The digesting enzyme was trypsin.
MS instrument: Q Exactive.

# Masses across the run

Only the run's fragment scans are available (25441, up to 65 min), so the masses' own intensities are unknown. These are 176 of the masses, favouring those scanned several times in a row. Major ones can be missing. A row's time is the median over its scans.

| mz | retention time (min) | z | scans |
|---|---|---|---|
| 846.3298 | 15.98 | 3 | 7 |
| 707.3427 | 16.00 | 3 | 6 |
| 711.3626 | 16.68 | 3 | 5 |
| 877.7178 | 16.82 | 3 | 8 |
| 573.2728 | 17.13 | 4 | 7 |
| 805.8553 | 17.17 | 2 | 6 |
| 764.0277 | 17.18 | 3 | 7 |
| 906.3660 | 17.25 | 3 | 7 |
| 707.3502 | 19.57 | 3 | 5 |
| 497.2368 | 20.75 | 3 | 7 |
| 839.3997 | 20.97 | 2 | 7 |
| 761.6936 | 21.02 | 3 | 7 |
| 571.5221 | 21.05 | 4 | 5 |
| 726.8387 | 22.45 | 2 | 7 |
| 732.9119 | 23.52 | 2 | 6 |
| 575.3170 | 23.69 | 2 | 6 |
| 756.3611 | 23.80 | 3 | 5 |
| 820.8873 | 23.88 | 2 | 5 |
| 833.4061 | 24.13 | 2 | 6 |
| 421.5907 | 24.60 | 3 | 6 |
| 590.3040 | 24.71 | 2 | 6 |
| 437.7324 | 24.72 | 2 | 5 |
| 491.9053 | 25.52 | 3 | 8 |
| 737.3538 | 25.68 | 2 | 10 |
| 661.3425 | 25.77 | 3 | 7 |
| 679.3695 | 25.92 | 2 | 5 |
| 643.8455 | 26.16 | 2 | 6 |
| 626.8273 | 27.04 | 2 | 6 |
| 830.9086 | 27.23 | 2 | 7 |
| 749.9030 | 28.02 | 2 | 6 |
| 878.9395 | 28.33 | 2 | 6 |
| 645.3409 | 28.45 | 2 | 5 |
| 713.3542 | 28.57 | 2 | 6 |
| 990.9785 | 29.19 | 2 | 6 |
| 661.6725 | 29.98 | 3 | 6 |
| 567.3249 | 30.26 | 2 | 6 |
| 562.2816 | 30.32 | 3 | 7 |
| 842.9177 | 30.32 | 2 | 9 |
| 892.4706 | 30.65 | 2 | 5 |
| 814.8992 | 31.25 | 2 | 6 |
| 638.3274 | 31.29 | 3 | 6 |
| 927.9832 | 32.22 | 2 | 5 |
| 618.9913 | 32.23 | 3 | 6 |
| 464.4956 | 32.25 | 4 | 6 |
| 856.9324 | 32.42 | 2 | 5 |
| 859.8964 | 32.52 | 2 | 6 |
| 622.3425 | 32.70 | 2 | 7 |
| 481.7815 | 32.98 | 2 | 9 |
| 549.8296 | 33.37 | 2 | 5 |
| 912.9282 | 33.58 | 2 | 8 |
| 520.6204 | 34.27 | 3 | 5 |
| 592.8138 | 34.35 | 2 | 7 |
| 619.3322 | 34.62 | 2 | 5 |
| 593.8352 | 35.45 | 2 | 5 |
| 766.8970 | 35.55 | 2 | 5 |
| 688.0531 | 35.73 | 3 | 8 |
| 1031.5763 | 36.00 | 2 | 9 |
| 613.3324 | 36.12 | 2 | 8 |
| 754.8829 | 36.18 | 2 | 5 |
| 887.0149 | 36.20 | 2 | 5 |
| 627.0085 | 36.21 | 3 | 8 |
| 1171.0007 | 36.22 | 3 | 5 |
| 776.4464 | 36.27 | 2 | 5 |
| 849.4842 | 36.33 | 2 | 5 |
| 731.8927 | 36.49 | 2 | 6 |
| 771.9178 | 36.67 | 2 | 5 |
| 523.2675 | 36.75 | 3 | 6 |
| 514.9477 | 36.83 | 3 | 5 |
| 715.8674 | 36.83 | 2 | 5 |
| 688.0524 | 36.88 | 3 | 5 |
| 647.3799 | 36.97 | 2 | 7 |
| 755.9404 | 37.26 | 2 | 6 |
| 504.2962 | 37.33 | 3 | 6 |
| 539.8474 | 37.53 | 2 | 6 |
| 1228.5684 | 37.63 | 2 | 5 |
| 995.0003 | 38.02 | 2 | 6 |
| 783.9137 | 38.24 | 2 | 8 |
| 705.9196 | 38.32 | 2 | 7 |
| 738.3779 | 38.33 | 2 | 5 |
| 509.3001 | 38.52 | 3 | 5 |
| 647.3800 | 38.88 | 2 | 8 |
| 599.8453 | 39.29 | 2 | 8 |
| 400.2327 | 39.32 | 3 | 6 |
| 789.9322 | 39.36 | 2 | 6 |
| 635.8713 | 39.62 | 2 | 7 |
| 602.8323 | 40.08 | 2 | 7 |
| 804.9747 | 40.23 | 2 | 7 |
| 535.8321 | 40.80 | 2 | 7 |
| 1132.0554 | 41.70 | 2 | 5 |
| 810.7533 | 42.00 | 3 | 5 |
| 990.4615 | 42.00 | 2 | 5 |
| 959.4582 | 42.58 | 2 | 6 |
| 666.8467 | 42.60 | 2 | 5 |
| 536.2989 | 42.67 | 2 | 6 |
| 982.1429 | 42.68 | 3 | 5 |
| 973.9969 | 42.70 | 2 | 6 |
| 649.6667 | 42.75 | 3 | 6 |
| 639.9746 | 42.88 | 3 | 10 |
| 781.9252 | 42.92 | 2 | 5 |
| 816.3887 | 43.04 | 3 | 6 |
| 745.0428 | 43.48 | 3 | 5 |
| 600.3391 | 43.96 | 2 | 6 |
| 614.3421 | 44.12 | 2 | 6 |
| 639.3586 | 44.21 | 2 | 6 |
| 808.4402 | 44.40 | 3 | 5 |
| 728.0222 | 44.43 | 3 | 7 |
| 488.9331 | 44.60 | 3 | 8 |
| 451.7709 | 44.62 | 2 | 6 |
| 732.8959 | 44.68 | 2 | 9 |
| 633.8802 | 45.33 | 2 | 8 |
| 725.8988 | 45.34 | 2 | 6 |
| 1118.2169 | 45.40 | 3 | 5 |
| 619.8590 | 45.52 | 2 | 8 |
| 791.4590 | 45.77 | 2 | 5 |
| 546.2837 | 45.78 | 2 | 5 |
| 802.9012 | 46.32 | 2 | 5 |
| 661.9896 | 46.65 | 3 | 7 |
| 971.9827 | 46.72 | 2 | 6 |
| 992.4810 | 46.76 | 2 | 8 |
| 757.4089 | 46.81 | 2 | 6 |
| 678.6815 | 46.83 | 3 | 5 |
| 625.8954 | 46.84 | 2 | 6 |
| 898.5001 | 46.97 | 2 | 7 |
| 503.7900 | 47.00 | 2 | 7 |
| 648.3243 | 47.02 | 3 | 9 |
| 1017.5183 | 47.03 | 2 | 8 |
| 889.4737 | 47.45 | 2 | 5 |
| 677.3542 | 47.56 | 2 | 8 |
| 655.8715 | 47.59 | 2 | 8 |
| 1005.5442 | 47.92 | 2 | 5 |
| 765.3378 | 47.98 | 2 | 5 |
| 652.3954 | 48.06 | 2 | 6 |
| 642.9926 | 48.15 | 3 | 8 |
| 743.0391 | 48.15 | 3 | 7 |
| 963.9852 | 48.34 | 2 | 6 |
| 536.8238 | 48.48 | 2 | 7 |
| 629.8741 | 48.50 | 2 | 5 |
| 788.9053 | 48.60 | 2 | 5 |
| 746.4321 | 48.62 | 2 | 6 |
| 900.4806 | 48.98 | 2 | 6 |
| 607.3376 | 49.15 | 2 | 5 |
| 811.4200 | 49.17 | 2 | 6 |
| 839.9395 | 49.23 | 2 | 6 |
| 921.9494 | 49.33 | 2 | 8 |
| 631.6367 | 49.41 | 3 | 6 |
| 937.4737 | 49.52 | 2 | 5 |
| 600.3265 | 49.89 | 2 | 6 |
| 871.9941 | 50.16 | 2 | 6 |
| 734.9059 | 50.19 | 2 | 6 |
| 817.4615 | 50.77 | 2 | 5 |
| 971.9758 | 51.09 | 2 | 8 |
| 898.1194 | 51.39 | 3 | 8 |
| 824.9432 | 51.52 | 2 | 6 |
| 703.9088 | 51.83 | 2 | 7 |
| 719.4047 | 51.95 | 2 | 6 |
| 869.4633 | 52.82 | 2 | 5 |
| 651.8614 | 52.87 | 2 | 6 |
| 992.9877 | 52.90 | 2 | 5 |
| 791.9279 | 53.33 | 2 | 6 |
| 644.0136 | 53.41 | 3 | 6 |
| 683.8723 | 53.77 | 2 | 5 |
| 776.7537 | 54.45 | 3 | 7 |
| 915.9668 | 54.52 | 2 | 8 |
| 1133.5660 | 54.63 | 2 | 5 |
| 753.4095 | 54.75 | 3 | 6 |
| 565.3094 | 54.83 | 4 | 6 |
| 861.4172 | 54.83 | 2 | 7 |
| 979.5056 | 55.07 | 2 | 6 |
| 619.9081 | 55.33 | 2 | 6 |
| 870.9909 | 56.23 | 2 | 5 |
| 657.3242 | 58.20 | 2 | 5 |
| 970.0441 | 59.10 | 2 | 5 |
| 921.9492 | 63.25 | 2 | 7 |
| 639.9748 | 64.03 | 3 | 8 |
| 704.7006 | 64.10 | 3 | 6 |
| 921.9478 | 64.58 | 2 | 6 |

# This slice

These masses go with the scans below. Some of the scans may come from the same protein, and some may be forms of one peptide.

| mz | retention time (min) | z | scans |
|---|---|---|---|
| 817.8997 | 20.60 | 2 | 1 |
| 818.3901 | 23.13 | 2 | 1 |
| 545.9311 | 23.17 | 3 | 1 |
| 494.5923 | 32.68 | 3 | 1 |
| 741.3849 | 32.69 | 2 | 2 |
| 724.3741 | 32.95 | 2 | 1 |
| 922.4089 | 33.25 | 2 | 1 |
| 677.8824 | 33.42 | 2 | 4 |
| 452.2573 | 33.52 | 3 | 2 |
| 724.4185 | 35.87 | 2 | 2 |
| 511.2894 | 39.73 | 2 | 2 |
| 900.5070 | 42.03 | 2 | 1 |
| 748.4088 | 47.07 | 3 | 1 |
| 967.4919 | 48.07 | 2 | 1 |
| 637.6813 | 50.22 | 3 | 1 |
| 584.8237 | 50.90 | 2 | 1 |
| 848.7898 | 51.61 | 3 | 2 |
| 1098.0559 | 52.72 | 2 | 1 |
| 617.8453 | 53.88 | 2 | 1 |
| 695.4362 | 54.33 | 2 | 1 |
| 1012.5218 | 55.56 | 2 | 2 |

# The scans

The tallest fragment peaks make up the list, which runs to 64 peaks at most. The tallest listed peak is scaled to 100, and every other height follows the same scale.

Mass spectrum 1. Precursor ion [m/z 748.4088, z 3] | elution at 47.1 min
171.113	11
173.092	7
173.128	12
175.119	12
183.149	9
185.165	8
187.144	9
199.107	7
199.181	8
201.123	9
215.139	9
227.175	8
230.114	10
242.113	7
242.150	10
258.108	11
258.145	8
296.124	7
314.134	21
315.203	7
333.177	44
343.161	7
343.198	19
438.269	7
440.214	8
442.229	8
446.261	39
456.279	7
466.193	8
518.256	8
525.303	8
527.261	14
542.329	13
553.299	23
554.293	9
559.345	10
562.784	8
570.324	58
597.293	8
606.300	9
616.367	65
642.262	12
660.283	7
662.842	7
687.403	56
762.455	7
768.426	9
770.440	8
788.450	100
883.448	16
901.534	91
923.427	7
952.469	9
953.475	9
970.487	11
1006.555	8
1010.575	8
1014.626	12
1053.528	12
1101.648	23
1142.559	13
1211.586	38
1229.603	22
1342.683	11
Proposed sequence: KVDNLPTDSTASILTAGLLGEK
Assignment confidence: firm
Explained peaks:
int(GL): 171.11
int(TA): 173.09
int(SI-CO): 173.13
int(LT-CO): 187.14
int(PT): 199.11
int(IL-CO): 199.18
int(SI): 201.12
int(LT): 215.14
int(IL): 227.18
int(TAG): 230.11
int(AGL): 242.15
y2-H2O: 258.15
int(PTD-H2O): 296.12
int(PTD): 314.13
a3: 315.20
y3: 333.18
int(DNL): 343.16
b3: 343.20
b4-NH3: 440.21
b8++: 442.23
y4: 446.26
b10-H2O++: 527.26
a5: 542.33
b5-NH3: 553.30
y5: 559.35
b11-H2O++: 562.78
b5: 570.32
b12-H2O++: 606.30
y6: 616.37
b13-H2O++: 662.84
y7: 687.40
b7: 768.43
y8-H2O: 770.44
y8: 788.45
b8: 883.45
y9: 901.53
b9-H2O: 952.47
b9-H2O isotope: 953.48
b9: 970.49
y10: 1014.63
b10-H2O: 1053.53
y11: 1101.65
b11: 1142.56
b12-H2O: 1211.59
b12: 1229.60
b13: 1342.68

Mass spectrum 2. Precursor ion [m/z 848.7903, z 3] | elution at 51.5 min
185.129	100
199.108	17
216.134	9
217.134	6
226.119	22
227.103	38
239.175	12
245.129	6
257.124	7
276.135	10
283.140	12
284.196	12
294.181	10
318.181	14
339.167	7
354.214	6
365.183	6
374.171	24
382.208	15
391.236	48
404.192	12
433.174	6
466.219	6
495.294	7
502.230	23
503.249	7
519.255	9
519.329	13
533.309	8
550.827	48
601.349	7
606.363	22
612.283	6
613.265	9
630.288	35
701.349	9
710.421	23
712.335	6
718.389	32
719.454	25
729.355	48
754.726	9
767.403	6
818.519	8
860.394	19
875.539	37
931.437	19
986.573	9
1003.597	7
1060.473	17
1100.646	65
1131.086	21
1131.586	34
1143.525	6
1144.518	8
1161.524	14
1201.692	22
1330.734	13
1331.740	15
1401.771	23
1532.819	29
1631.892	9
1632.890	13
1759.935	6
Proposed sequence: none found

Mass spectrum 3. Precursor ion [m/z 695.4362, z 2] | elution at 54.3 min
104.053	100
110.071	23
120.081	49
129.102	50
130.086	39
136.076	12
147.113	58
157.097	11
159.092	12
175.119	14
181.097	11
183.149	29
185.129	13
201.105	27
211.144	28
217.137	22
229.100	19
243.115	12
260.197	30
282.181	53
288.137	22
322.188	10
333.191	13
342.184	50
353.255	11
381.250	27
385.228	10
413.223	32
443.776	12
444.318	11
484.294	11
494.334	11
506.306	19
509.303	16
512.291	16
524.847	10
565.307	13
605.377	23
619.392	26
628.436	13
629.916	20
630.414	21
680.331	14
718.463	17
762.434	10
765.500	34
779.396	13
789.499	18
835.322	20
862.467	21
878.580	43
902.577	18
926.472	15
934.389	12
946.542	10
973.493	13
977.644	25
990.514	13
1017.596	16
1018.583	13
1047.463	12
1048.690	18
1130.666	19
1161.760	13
Proposed sequence: MPLAVLHALALIK
Assignment confidence: firm
Explained peaks:
immonium M: 104.05
immonium H: 110.07
y1-H2O: 129.10
y1-NH3: 130.09
y1: 147.11
int(PL-CO): 183.15
int(LA): 185.13
a2: 201.11
int(PL): 211.14
b2: 229.10
y2: 260.20
int(PLA): 282.18
int(LHA): 322.19
b3: 342.18
int(PLAV): 381.25
a4: 385.23
b4: 413.22
y4: 444.32
a5: 484.29
int(PLAVL): 494.33
b10++: 509.30
b5: 512.29
y10++: 524.85
y6: 628.44
y12++: 629.92
y12++ isotope: 630.41
b7: 762.43
y7: 765.50
y8: 878.58
b9: 946.54
y9: 977.64
b10: 1017.60
y10: 1048.69
b11: 1130.67
y11: 1161.76

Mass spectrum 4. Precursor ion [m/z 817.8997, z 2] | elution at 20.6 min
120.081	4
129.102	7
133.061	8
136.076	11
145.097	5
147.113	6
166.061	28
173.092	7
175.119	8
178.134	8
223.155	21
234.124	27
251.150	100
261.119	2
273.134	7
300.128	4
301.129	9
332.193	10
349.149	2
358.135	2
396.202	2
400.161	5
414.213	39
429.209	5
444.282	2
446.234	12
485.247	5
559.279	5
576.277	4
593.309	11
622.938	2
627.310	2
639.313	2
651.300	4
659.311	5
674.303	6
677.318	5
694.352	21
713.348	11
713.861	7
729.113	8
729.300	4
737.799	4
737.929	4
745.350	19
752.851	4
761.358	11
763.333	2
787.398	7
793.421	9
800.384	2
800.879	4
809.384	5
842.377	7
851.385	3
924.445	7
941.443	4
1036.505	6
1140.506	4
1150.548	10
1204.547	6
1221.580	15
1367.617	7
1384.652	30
Proposed sequence: LHYANNEVTFNGQK
Assignment confidence: firm
Explained peaks:
immonium F: 120.08
y1-H2O: 129.10
immonium Y: 136.08
y1: 147.11
a2: 223.16
b2: 251.15
int(HY-CO): 273.13
int(ANN): 300.13
int(HY): 301.13
y3: 332.19
int(YAN): 349.15
int(NNE): 358.14
b3-H2O: 396.20
b3: 414.21
y4-NH3: 429.21
y4: 446.23
b4: 485.25
y5-NH3: 576.28
y5: 593.31
y6-NH3: 677.32
y6: 694.35
y13-NH3++: 752.85
y13++: 761.36
y7: 793.42
precursor-NH3++: 809.38
b7: 842.38
b8: 941.44
y9: 1036.51
y10: 1150.55
y11-NH3: 1204.55
y11: 1221.58
y12-NH3: 1367.62
y12: 1384.65

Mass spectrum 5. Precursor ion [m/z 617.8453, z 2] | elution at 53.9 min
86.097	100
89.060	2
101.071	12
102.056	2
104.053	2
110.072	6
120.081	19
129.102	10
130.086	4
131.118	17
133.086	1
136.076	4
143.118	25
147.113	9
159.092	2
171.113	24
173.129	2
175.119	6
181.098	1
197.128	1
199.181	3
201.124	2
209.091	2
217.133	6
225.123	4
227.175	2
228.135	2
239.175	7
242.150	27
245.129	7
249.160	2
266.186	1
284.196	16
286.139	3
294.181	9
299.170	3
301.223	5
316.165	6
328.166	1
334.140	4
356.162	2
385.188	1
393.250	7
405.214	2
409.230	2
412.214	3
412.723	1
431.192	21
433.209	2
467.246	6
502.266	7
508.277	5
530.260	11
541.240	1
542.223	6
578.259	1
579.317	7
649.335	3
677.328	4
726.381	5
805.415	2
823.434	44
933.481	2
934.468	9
Proposed sequence: GLLQPFADVFK
Assignment confidence: firm
Explained peaks:
immonium L/I: 86.10
immonium Q: 101.07
immonium F: 120.08
y1-H2O: 129.10
y1-NH3: 130.09
a2: 143.12
y1: 147.11
b2: 171.11
int(LL-CO): 199.18
int(PF-CO): 217.13
int(LL): 227.18
int(LQ): 242.15
int(PF): 245.13
b3-H2O: 266.19
b3: 284.20
int(ADV): 286.14
y2: 294.18
int(PFA): 316.17
int(FAD): 334.14
y3: 393.25
int(PFAD): 431.19
int(FADV): 433.21
y8-H2O++: 467.25
y4: 508.28
int(PFADV): 530.26
y5: 579.32
int(PFADVF): 677.33
y6: 726.38
y7: 823.43
y8-H2O: 933.48
y8-NH3: 934.47

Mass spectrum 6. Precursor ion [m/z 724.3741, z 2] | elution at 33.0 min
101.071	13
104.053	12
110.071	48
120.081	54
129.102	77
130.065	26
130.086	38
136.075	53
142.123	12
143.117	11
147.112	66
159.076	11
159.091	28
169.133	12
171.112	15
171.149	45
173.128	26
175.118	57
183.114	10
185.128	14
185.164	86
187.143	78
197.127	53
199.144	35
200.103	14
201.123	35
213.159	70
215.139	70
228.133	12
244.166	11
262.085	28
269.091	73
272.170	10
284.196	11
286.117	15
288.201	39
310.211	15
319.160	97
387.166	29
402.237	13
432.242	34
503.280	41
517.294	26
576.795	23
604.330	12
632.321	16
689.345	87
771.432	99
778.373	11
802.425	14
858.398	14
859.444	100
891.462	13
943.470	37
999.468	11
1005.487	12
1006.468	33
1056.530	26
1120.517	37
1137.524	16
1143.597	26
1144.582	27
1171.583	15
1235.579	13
Proposed sequence: ITLNM[Oxidation]GLGEAIGDK
Assignment confidence: firm
Explained peaks:
immonium M: 104.05
y1-H2O: 129.10
y1-NH3: 130.09
y1: 147.11
a2: 187.14
b2-H2O: 197.13
b2: 215.14
int(GLG): 228.13
b3-H2O: 310.21
y3: 319.16
y4: 432.24
y5: 503.28
y6: 632.32
y7: 689.35
y8: 802.43
y9: 859.44
b10-NH3: 999.47
y10: 1006.47
y11-CH4SO: 1056.53
y11: 1120.52

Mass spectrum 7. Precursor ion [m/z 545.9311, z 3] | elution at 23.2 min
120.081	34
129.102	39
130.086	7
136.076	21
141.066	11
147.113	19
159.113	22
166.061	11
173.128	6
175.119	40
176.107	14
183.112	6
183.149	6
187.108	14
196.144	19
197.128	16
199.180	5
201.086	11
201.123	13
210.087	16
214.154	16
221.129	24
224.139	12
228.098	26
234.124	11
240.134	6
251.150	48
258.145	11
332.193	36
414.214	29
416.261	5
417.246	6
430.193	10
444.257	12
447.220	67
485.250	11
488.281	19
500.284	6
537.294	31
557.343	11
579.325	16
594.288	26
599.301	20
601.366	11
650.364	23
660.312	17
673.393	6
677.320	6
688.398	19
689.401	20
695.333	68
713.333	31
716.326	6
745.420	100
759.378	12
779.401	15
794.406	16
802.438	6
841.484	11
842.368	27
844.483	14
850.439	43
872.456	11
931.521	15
Compared with scan 4, this peptide measures about 0.99 Da heavier. The peaks in common include that scan's b2, b3, b4, b7, y1 and y3. Shifted by that mass: that scan's y4 to 447.22, y5 to 594.29, y6 to 695.33, y7 to 794.41.
Proposed sequence: LHYANNEVTFN[Deamidated]GQK
Assignment confidence: firm
Explained peaks:
immonium F: 120.08
y1-H2O: 129.10
y1-NH3: 130.09
immonium Y: 136.08
y1: 147.11
b4-H2O++: 234.12
b2: 251.15
y2-NH3: 258.15
y3: 332.19
b3: 414.21
y4-NH3: 430.19
y4: 447.22
b4: 485.25
y5: 594.29
b5: 599.30
y6-H2O: 677.32
y6: 695.33
b6: 713.33
y7: 794.41
b7: 842.37

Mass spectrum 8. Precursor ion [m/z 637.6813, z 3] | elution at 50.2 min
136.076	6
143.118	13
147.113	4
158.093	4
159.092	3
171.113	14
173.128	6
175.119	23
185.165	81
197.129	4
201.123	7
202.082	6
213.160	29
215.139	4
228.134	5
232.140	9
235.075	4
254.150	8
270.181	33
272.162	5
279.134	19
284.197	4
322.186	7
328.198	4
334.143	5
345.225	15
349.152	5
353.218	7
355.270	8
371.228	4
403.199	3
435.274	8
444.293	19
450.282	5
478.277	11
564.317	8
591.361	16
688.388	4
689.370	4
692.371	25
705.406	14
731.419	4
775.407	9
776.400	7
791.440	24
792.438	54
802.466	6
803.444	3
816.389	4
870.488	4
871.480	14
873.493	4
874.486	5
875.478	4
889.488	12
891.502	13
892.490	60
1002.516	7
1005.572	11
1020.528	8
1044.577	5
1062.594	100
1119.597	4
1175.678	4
Proposed sequence: LGIGHPGVASMVSNFVLGR
Assignment confidence: firm
Explained peaks:
a2: 143.12
y1-NH3: 158.09
b2: 171.11
y1: 175.12
int(GIG): 228.13
y2: 232.14
int(PGV): 254.15
int(VLG): 270.18
b3: 284.20
y3-NH3: 328.20
y3: 345.23
int(SNF): 349.15
y4: 444.29
a5: 450.28
b5: 478.28
y5: 591.36
y6: 705.41
b8: 731.42
y7-NH3: 775.41
y7: 792.44
b10-H2O: 871.48
y8-H2O: 873.49
y8-NH3: 874.49
b10: 889.49
y8: 891.50
b11-H2O: 1002.52
b11: 1020.53
b12: 1119.60

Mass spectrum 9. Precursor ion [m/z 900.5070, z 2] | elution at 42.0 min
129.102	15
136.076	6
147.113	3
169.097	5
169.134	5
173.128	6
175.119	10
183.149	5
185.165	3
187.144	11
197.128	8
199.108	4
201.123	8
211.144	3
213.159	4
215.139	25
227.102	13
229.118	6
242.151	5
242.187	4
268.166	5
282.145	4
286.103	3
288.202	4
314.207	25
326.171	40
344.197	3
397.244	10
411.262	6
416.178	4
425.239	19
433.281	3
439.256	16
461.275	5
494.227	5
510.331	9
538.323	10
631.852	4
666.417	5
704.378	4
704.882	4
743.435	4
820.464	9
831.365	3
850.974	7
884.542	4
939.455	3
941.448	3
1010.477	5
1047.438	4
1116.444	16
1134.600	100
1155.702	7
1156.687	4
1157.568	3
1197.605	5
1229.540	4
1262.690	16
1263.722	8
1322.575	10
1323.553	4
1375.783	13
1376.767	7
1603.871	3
Proposed sequence: VPEVLKPYMAGVEVIR
Assignment confidence: firm
Explained peaks:
immonium Y: 136.08
a2: 169.13
y1: 175.12
int(VL-CO): 185.17
b2: 197.13
int(PE-CO): 199.11
int(EV-CO): 201.12
int(VL): 213.16
int(PE): 227.10
int(EV): 229.12
int(LK): 242.19
y2: 288.20
b3: 326.17
a4: 397.24
b4: 425.24
int(PEVL): 439.26
a5: 510.33
b5: 538.32
y11++: 631.85
b6: 666.42
y7: 743.44
y15++: 850.97
y10: 1134.60
y11: 1262.69
y12: 1375.78

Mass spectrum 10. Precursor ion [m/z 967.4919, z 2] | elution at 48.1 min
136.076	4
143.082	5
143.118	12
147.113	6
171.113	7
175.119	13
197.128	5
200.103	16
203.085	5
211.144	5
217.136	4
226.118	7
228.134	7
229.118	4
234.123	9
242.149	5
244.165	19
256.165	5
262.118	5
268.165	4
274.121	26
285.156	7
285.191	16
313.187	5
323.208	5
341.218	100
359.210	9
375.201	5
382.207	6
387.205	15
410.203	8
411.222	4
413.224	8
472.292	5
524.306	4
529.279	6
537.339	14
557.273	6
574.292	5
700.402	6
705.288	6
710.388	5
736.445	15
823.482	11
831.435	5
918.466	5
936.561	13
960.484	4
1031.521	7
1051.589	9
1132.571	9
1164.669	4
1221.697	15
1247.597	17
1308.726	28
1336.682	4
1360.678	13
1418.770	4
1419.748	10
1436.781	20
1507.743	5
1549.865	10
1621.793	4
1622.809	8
Proposed sequence: AAGINFLDTAEMYPVPPK
Assignment confidence: firm
Explained peaks:
immonium Y: 136.08
b2: 143.08
int(GI-CO): 143.12
y1: 147.11
int(GI): 171.11
int(PV): 197.13
b3: 200.10
int(IN): 228.13
int(LD): 229.12
int(NF-CO): 234.12
int(AGI): 242.15
y2: 244.17
int(NF): 262.12
int(GIN): 285.16
a4: 285.19
b4: 313.19
y3-H2O: 323.21
y3: 341.22
int(INF): 375.20
b5-NH3: 410.20
y5: 537.34
b6-NH3: 557.27
b6: 574.29
y6: 700.40
y7: 831.44
y8: 960.48
y9: 1031.52
y10: 1132.57
y11: 1247.60
y12: 1360.68
y13: 1507.74
y14: 1621.79
y14 isotope: 1622.81

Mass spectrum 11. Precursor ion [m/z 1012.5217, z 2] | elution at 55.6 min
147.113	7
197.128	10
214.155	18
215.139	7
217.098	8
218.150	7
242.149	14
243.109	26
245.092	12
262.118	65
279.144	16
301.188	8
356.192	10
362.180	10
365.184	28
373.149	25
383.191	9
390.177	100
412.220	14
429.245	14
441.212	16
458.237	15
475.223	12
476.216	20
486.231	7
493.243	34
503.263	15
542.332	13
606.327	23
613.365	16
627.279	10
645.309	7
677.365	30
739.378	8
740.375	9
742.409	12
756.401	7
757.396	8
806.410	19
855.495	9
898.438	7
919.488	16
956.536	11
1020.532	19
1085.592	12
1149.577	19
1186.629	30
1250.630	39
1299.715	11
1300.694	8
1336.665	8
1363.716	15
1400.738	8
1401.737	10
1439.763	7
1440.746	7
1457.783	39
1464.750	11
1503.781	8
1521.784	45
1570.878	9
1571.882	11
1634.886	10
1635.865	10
Proposed sequence: FNQIGTLTETLEAIQM[Oxidation]AK
Assignment confidence: firm
Explained peaks:
y1: 147.11
int(TL-H2O): 197.13
int(QI-CO): 214.16
int(TL): 215.14
y2: 218.15
int(QI): 242.15
int(NQ): 243.11
b2-NH3: 245.09
b2: 262.12
y3-CH4SO: 301.19
int(NQI): 356.19
a3: 362.18
y3: 365.18
b3-NH3: 373.15
b3: 390.18
y4-CH4SO: 429.25
y4-NH3: 476.22
b4-NH3: 486.23
y4: 493.24
b4: 503.26
y5-CH4SO: 542.33
y5: 606.33
y6-CH4SO: 613.37
y6: 677.37
y7-CH4SO: 742.41
b7-H2O: 756.40
b7-NH3: 757.40
y7: 806.41
y8-CH4SO: 855.50
y8: 919.49
y9-CH4SO: 956.54
y9: 1020.53
y10: 1149.58
y11-CH4SO: 1186.63
y11: 1250.63
y12-CH4SO: 1299.72
y12: 1363.72
y14-CH4SO: 1457.78
y13: 1464.75
y14-H2O: 1503.78
y14: 1521.78
y15: 1634.89

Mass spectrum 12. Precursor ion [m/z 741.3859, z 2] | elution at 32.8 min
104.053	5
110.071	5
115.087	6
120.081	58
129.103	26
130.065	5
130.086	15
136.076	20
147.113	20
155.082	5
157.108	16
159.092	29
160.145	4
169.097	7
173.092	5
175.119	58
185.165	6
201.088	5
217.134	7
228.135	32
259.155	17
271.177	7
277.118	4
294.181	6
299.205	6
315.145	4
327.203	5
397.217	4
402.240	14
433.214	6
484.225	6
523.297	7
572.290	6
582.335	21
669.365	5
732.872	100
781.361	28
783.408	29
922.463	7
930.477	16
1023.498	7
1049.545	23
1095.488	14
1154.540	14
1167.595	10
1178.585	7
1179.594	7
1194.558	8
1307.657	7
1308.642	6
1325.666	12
Proposed sequence: RFEAYNWQVIR
Assignment confidence: firm
Explained peaks:
immonium F: 120.08
immonium Y: 136.08
y1-H2O: 157.11
immonium W: 159.09
int(EA-CO): 173.09
y1: 175.12
int(EA): 201.09
int(QV): 228.14
y2-NH3: 271.18
int(FE): 277.12
int(WQ): 315.15
b3: 433.21
b7++: 484.23
precursor-NH3++: 732.87
b6: 781.36
y8: 1049.55
b8: 1095.49
y9: 1178.59
y9 isotope: 1179.59
b9: 1194.56
b10: 1307.66
y10-NH3: 1308.64
y10: 1325.67

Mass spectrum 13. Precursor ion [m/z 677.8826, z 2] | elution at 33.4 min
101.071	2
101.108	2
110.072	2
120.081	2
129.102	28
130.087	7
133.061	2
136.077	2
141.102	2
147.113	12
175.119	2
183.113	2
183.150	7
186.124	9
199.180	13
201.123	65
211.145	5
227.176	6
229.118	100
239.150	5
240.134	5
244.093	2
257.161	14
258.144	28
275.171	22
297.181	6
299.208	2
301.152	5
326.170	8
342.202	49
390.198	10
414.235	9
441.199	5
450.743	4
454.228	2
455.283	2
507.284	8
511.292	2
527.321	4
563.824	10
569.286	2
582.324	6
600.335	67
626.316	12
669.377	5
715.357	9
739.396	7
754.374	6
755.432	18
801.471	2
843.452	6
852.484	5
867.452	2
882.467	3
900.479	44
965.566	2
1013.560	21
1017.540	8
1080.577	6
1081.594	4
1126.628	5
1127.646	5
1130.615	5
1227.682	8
Proposed sequence: DLLLGKDPLDQK
Assignment confidence: fair
Also possible: DLLLGKDPIDQK - speculative
Explained peaks for the leading candidate:
immonium Q: 101.07
immonium K: 101.11
y1-H2O: 129.10
y1-NH3: 130.09
y1: 147.11
int(PL-CO): 183.15
int(GK): 186.12
int(LL-CO): 199.18
a2: 201.12
int(PL): 211.15
int(LL): 227.18
b2: 229.12
int(DQ): 244.09
y2-H2O: 257.16
y2-NH3: 258.14
y2: 275.17
int(LGK): 299.21
int(GKD): 301.15
int(DPL): 326.17
b3: 342.20
y3: 390.20
int(LGKD): 414.24
int(DPLD): 441.20
y8++: 450.74
int(PLDQ): 454.23
b4: 455.28
y9++: 507.28
y10++: 563.82
y5-H2O: 582.32
y5: 600.34
y6: 715.36
b7: 755.43
y7: 843.45
b8: 852.48
y8-H2O: 882.47
y8: 900.48
b9: 965.57
y9: 1013.56

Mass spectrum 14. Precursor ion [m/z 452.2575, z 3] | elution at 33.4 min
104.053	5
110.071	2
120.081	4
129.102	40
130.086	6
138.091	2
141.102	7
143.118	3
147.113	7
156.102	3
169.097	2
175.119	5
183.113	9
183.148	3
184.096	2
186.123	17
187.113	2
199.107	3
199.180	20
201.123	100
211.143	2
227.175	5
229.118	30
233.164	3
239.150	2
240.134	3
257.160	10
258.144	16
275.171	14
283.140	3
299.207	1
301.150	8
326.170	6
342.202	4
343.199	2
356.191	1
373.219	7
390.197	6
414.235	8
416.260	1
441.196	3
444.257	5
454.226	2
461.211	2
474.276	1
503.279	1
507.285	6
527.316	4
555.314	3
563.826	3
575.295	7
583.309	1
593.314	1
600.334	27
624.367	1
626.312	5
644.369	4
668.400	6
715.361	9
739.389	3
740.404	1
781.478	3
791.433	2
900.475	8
Proposed sequence: DLLLGKDPLDQK
Assignment confidence: fair
Also possible: DLLLGKDPIDQK - speculative
Explained peaks for the leading candidate:
y1-H2O: 129.10
y1-NH3: 130.09
y2++: 138.09
y1: 147.11
int(PL-CO): 183.15
int(GK): 186.12
int(LL-CO): 199.18
a2: 201.12
int(PL): 211.14
int(LL): 227.18
b2: 229.12
y2-H2O: 257.16
y2-NH3: 258.14
y2: 275.17
int(LGK): 299.21
int(GKD): 301.15
int(DPL): 326.17
b3: 342.20
y3: 390.20
int(LGKD): 414.24
int(DPLD): 441.20
int(PLDQ): 454.23
b9-H2O++: 474.28
y4: 503.28
y9++: 507.29
y10-NH3++: 555.31
y10++: 563.83
y5-NH3: 583.31
y5: 600.33
y6: 715.36
y8: 900.48

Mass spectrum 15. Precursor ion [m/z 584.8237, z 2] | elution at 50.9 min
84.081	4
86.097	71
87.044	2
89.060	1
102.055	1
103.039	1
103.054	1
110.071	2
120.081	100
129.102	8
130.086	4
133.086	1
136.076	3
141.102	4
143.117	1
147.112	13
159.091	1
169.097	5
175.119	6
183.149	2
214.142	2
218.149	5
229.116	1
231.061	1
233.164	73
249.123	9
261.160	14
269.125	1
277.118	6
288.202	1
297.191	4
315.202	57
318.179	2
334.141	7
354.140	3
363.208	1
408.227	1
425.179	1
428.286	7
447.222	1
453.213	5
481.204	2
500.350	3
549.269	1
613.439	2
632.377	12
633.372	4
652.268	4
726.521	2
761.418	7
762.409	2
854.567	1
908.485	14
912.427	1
Proposed sequence: FIFEGFLPAK
Assignment confidence: firm
Explained peaks:
immonium K-NH3: 84.08
immonium L/I: 86.10
immonium E: 102.06
immonium F: 120.08
y1-H2O: 129.10
y1-NH3: 130.09
int(PA-CO): 141.10
y1: 147.11
int(PA): 169.10
y2: 218.15
a2: 233.16
int(FE-CO): 249.12
b2: 261.16
int(FE): 277.12
y3-H2O: 297.19
y3: 315.20
int(GFL): 318.18
int(FEG): 334.14
b3: 408.23
y4: 428.29
int(IFEG): 447.22
int(FEGF): 481.20
y6: 632.38
y7: 761.42
y8: 908.49

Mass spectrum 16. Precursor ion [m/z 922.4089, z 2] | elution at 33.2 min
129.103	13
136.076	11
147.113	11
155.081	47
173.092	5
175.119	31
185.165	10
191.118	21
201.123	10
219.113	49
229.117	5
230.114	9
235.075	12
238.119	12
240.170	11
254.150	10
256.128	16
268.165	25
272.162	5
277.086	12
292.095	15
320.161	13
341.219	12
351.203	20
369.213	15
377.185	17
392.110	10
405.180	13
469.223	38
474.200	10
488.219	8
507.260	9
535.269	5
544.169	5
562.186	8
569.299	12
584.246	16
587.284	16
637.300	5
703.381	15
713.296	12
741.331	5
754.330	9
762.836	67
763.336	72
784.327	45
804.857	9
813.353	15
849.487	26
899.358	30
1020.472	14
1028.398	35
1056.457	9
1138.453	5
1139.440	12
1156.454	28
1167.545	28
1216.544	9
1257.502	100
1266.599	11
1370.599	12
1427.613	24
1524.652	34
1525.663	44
Proposed sequence: FATPGITQEDAEDMYR
Assignment confidence: firm
Explained peaks:
immonium Y: 136.08
int(PG): 155.08
int(AT): 173.09
y1: 175.12
a2: 191.12
b2: 219.11
int(TQ): 230.11
int(TPG-H2O): 238.12
int(GIT-H2O): 254.15
int(TPG): 256.13
int(PGI): 268.17
int(GIT): 272.16
b3: 320.16
int(TPGI): 369.21
y3: 469.22
b6-H2O: 569.30
y4: 584.25
y5: 713.30
y13-NH3++: 754.33
y13++: 762.84
y13++ isotope: 763.34
y6: 784.33
y14-NH3++: 804.86
y14++: 813.35
y7: 899.36
y8: 1028.40
y9-H2O: 1138.45
y9-NH3: 1139.44
y9: 1156.45
y10: 1257.50
y11: 1370.60
y12: 1427.61
y13: 1524.65
y13 isotope: 1525.66

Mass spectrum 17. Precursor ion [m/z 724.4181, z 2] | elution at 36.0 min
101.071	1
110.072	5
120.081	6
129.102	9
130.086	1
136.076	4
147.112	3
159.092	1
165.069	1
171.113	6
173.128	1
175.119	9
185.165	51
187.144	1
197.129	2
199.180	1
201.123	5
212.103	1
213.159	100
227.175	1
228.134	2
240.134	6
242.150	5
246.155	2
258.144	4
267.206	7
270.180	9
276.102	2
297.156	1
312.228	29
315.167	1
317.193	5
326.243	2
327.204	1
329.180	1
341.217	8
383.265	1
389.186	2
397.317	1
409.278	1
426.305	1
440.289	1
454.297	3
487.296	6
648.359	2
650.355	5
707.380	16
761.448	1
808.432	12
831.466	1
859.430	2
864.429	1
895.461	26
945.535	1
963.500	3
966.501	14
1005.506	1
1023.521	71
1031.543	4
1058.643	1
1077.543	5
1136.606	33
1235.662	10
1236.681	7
Proposed sequence: VLVLGASTGYGLAAR
Assignment confidence: firm
Explained peaks:
immonium Y: 136.08
int(LG): 171.11
y1: 175.12
a2: 185.17
b2: 213.16
int(LGA): 242.15
y2: 246.16
int(VLG): 270.18
b3: 312.23
y3: 317.19
int(LVL): 326.24
int(LGAS): 329.18
int(VLGA): 341.22
int(LVLG): 383.27
y5: 487.30
y6: 650.36
y7: 707.38
y8: 808.43
y9: 895.46
y10: 966.50
y11-H2O: 1005.51
y11: 1023.52
y12: 1136.61
y13: 1235.66

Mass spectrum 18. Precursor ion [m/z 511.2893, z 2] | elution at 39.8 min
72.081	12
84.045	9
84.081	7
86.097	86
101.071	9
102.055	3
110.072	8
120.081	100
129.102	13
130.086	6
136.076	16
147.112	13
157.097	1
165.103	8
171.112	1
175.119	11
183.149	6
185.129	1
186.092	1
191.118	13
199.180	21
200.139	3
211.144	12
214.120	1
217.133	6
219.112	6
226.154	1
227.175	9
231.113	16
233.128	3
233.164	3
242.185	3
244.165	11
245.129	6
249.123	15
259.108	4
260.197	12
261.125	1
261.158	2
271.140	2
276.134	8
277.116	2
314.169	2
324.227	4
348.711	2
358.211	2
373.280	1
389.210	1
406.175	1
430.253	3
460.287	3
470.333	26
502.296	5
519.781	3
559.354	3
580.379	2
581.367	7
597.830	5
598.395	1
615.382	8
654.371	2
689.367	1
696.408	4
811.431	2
Proposed sequence: EFFQPLLK
Assignment confidence: firm
Explained peaks:
immonium E-H2O: 84.05
immonium K-NH3: 84.08
immonium L/I: 86.10
immonium Q: 101.07
a1: 102.06
immonium F: 120.08
y1-H2O: 129.10
y1-NH3: 130.09
y1: 147.11
int(PL-CO): 183.15
int(LL-CO): 199.18
int(PL): 211.14
int(LL): 227.18
y2-H2O: 242.19
a2: 249.12
b2-H2O: 259.11
y2: 260.20
int(FQ): 276.13
b2: 277.12
int(PLL): 324.23
y3: 373.28
b3-H2O: 406.18
y4: 470.33
y5-NH3: 581.37
y5: 598.40

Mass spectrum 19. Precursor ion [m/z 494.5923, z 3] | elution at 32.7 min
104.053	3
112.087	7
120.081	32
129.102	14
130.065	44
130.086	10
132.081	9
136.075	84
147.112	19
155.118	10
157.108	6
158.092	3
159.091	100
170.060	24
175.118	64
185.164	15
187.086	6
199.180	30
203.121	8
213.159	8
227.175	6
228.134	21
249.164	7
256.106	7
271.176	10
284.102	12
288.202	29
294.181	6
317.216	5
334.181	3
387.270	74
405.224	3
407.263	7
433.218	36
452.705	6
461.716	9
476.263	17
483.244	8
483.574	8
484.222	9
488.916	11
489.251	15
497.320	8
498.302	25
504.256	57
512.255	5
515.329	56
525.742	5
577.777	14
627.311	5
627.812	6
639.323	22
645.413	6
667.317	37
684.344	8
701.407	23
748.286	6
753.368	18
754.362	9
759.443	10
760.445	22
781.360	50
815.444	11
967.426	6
Same neutral mass as scan 12, at another charge and at about the same time. The peaks in common include scan 12's b3, b6, b7++ and y1.
Proposed sequence: RFEAYNWQVIR
Assignment confidence: firm
Explained peaks:
immonium R-NH3: 112.09
immonium F: 120.08
immonium Y: 136.08
y1-H2O: 157.11
y1-NH3: 158.09
immonium W: 159.09
y1: 175.12
int(VI-CO): 185.16
int(VI): 213.16
int(QV): 228.13
y2-NH3: 271.18
y2: 288.20
y3: 387.27
a3: 405.22
b3: 433.22
a4: 476.26
b7++: 484.22
precursor-NH3+++: 488.92
precursor-NH3+++ isotope: 489.25
y4-H2O: 497.32
y4-NH3: 498.30
b4: 504.26
y4: 515.33
a5: 639.32
b5: 667.32
y5: 701.41
a6: 753.37
b6: 781.36
y6: 815.44

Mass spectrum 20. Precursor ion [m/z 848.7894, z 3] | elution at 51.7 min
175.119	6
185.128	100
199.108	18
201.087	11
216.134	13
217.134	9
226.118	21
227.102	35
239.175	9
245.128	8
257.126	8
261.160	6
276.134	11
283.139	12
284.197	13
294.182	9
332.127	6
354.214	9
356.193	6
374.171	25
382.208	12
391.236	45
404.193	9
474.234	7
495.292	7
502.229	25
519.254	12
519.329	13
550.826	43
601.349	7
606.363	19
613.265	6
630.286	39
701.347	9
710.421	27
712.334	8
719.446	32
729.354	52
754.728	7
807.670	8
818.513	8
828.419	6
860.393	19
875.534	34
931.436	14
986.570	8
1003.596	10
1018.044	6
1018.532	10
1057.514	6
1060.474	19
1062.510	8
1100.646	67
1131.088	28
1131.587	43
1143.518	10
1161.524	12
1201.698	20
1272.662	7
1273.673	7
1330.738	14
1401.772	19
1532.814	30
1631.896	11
Proposed sequence: unidentified

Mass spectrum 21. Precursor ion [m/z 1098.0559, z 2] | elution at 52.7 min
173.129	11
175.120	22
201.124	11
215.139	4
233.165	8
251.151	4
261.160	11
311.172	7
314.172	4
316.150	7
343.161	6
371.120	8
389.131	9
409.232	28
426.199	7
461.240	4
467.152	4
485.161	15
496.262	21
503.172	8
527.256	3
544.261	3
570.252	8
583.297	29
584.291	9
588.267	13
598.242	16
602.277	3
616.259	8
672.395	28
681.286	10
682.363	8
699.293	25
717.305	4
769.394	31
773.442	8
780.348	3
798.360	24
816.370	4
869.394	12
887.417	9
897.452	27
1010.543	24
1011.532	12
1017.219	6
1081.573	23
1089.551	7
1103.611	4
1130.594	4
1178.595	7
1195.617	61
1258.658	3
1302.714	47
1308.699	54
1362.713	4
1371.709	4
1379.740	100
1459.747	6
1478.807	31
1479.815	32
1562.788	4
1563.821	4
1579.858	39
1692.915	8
Proposed sequence: N[Deamidated]GTDGGLTVAINALQSVSSPHR
Assignment confidence: firm
Explained peaks:
int(TV-CO): 173.13
y1: 175.12
int(TV): 201.12
int(LT): 215.14
int(DGGL): 343.16
b4-H2O: 371.12
b4: 389.13
y3: 409.23
b6-H2O: 485.16
y4: 496.26
b6: 503.17
y5: 583.30
a7: 588.27
b7-H2O: 598.24
b7: 616.26
y6: 682.36
b8-H2O: 699.29
b8: 717.31
y7: 769.39
b9-H2O: 798.36
b9: 816.37
b10-H2O: 869.39
b10: 887.42
y8: 897.45
y9: 1010.54
y10: 1081.57
precursor-NH3++: 1089.55
y11-NH3: 1178.60
y11: 1195.62
y12: 1308.70
y13-NH3: 1362.71
y13: 1379.74
y14: 1478.81
y14 isotope: 1479.82
y15: 1579.86

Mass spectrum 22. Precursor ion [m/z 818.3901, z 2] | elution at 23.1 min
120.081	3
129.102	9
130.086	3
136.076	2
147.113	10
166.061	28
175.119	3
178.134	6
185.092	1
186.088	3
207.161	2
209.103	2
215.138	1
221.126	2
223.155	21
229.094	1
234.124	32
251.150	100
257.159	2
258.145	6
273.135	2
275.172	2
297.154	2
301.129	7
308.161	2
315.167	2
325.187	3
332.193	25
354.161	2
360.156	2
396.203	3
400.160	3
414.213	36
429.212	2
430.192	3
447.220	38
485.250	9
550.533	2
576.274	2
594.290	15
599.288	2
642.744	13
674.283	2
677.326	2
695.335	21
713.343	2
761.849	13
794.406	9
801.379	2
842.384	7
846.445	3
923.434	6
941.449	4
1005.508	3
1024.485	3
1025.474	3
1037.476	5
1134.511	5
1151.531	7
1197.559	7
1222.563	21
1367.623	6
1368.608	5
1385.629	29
Same neutral mass as scan 7, at another charge and at about the same time. The peaks in common include scan 7's b6, b7, y1, y3, y4, y5, y6 and y7.
Proposed sequence: LHYANNEVTFN[Deamidated]GQK
Assignment confidence: firm
Explained peaks:
immonium F: 120.08
y1-H2O: 129.10
y1-NH3: 130.09
immonium Y: 136.08
y1: 147.11
int(AN): 186.09
a2: 223.16
int(NN): 229.09
b2: 251.15
y2-H2O: 257.16
y2-NH3: 258.15
int(HY-CO): 273.14
y2: 275.17
int(HY): 301.13
y3-NH3: 315.17
y3: 332.19
b3-H2O: 396.20
b3: 414.21
y4-H2O: 429.21
y4-NH3: 430.19
y4: 447.22
b4: 485.25
y10++: 576.27
y5: 594.29
b5: 599.29
y6-H2O: 677.33
y6: 695.34
b6: 713.34
y13++: 761.85
y7: 794.41
b7: 842.38
y8: 923.43
b8: 941.45
b9-H2O: 1024.49
b9-NH3: 1025.47
y9: 1037.48
y10-NH3: 1134.51
y10: 1151.53
y11: 1222.56
y12-H2O: 1367.62
y12-NH3: 1368.61
y12: 1385.63

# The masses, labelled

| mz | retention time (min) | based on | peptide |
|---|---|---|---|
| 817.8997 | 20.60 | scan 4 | LHYANNEVTFNGQK |
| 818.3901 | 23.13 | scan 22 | LHYANNEVTFN[Deamidated]GQK |
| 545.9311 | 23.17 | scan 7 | LHYANNEVTFN[Deamidated]GQK |
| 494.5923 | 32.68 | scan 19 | RFEAYNWQVIR |
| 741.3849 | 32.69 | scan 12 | RFEAYNWQVIR |
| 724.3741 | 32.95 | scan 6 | ITLNM[Oxidation]GLGEAIGDK |
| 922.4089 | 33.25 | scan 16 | FATPGITQEDAEDMYR |
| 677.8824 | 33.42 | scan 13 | DLLLGKDPLDQK (I or L uncertain) |
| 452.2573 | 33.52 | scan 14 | DLLLGKDPLDQK (I or L uncertain) |
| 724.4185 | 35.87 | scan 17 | VLVLGASTGYGLAAR |
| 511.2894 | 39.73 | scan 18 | EFFQPLLK |
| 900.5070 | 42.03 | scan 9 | VPEVLKPYMAGVEVIR |
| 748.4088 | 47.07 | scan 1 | KVDNLPTDSTASILTAGLLGEK |
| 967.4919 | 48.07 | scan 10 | AAGINFLDTAEMYPVPPK |
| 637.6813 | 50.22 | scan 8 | LGIGHPGVASMVSNFVLGR |
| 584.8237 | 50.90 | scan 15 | FIFEGFLPAK |
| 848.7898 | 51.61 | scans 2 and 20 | unassigned |
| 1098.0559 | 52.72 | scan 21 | N[Deamidated]GTDGGLTVAINALQSVSSPHR |
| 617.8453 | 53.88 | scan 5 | GLLQPFADVFK |
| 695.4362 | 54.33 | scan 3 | MPLAVLHALALIK |
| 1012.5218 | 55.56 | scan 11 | FNQIGTLTETLEAIQM[Oxidation]AK |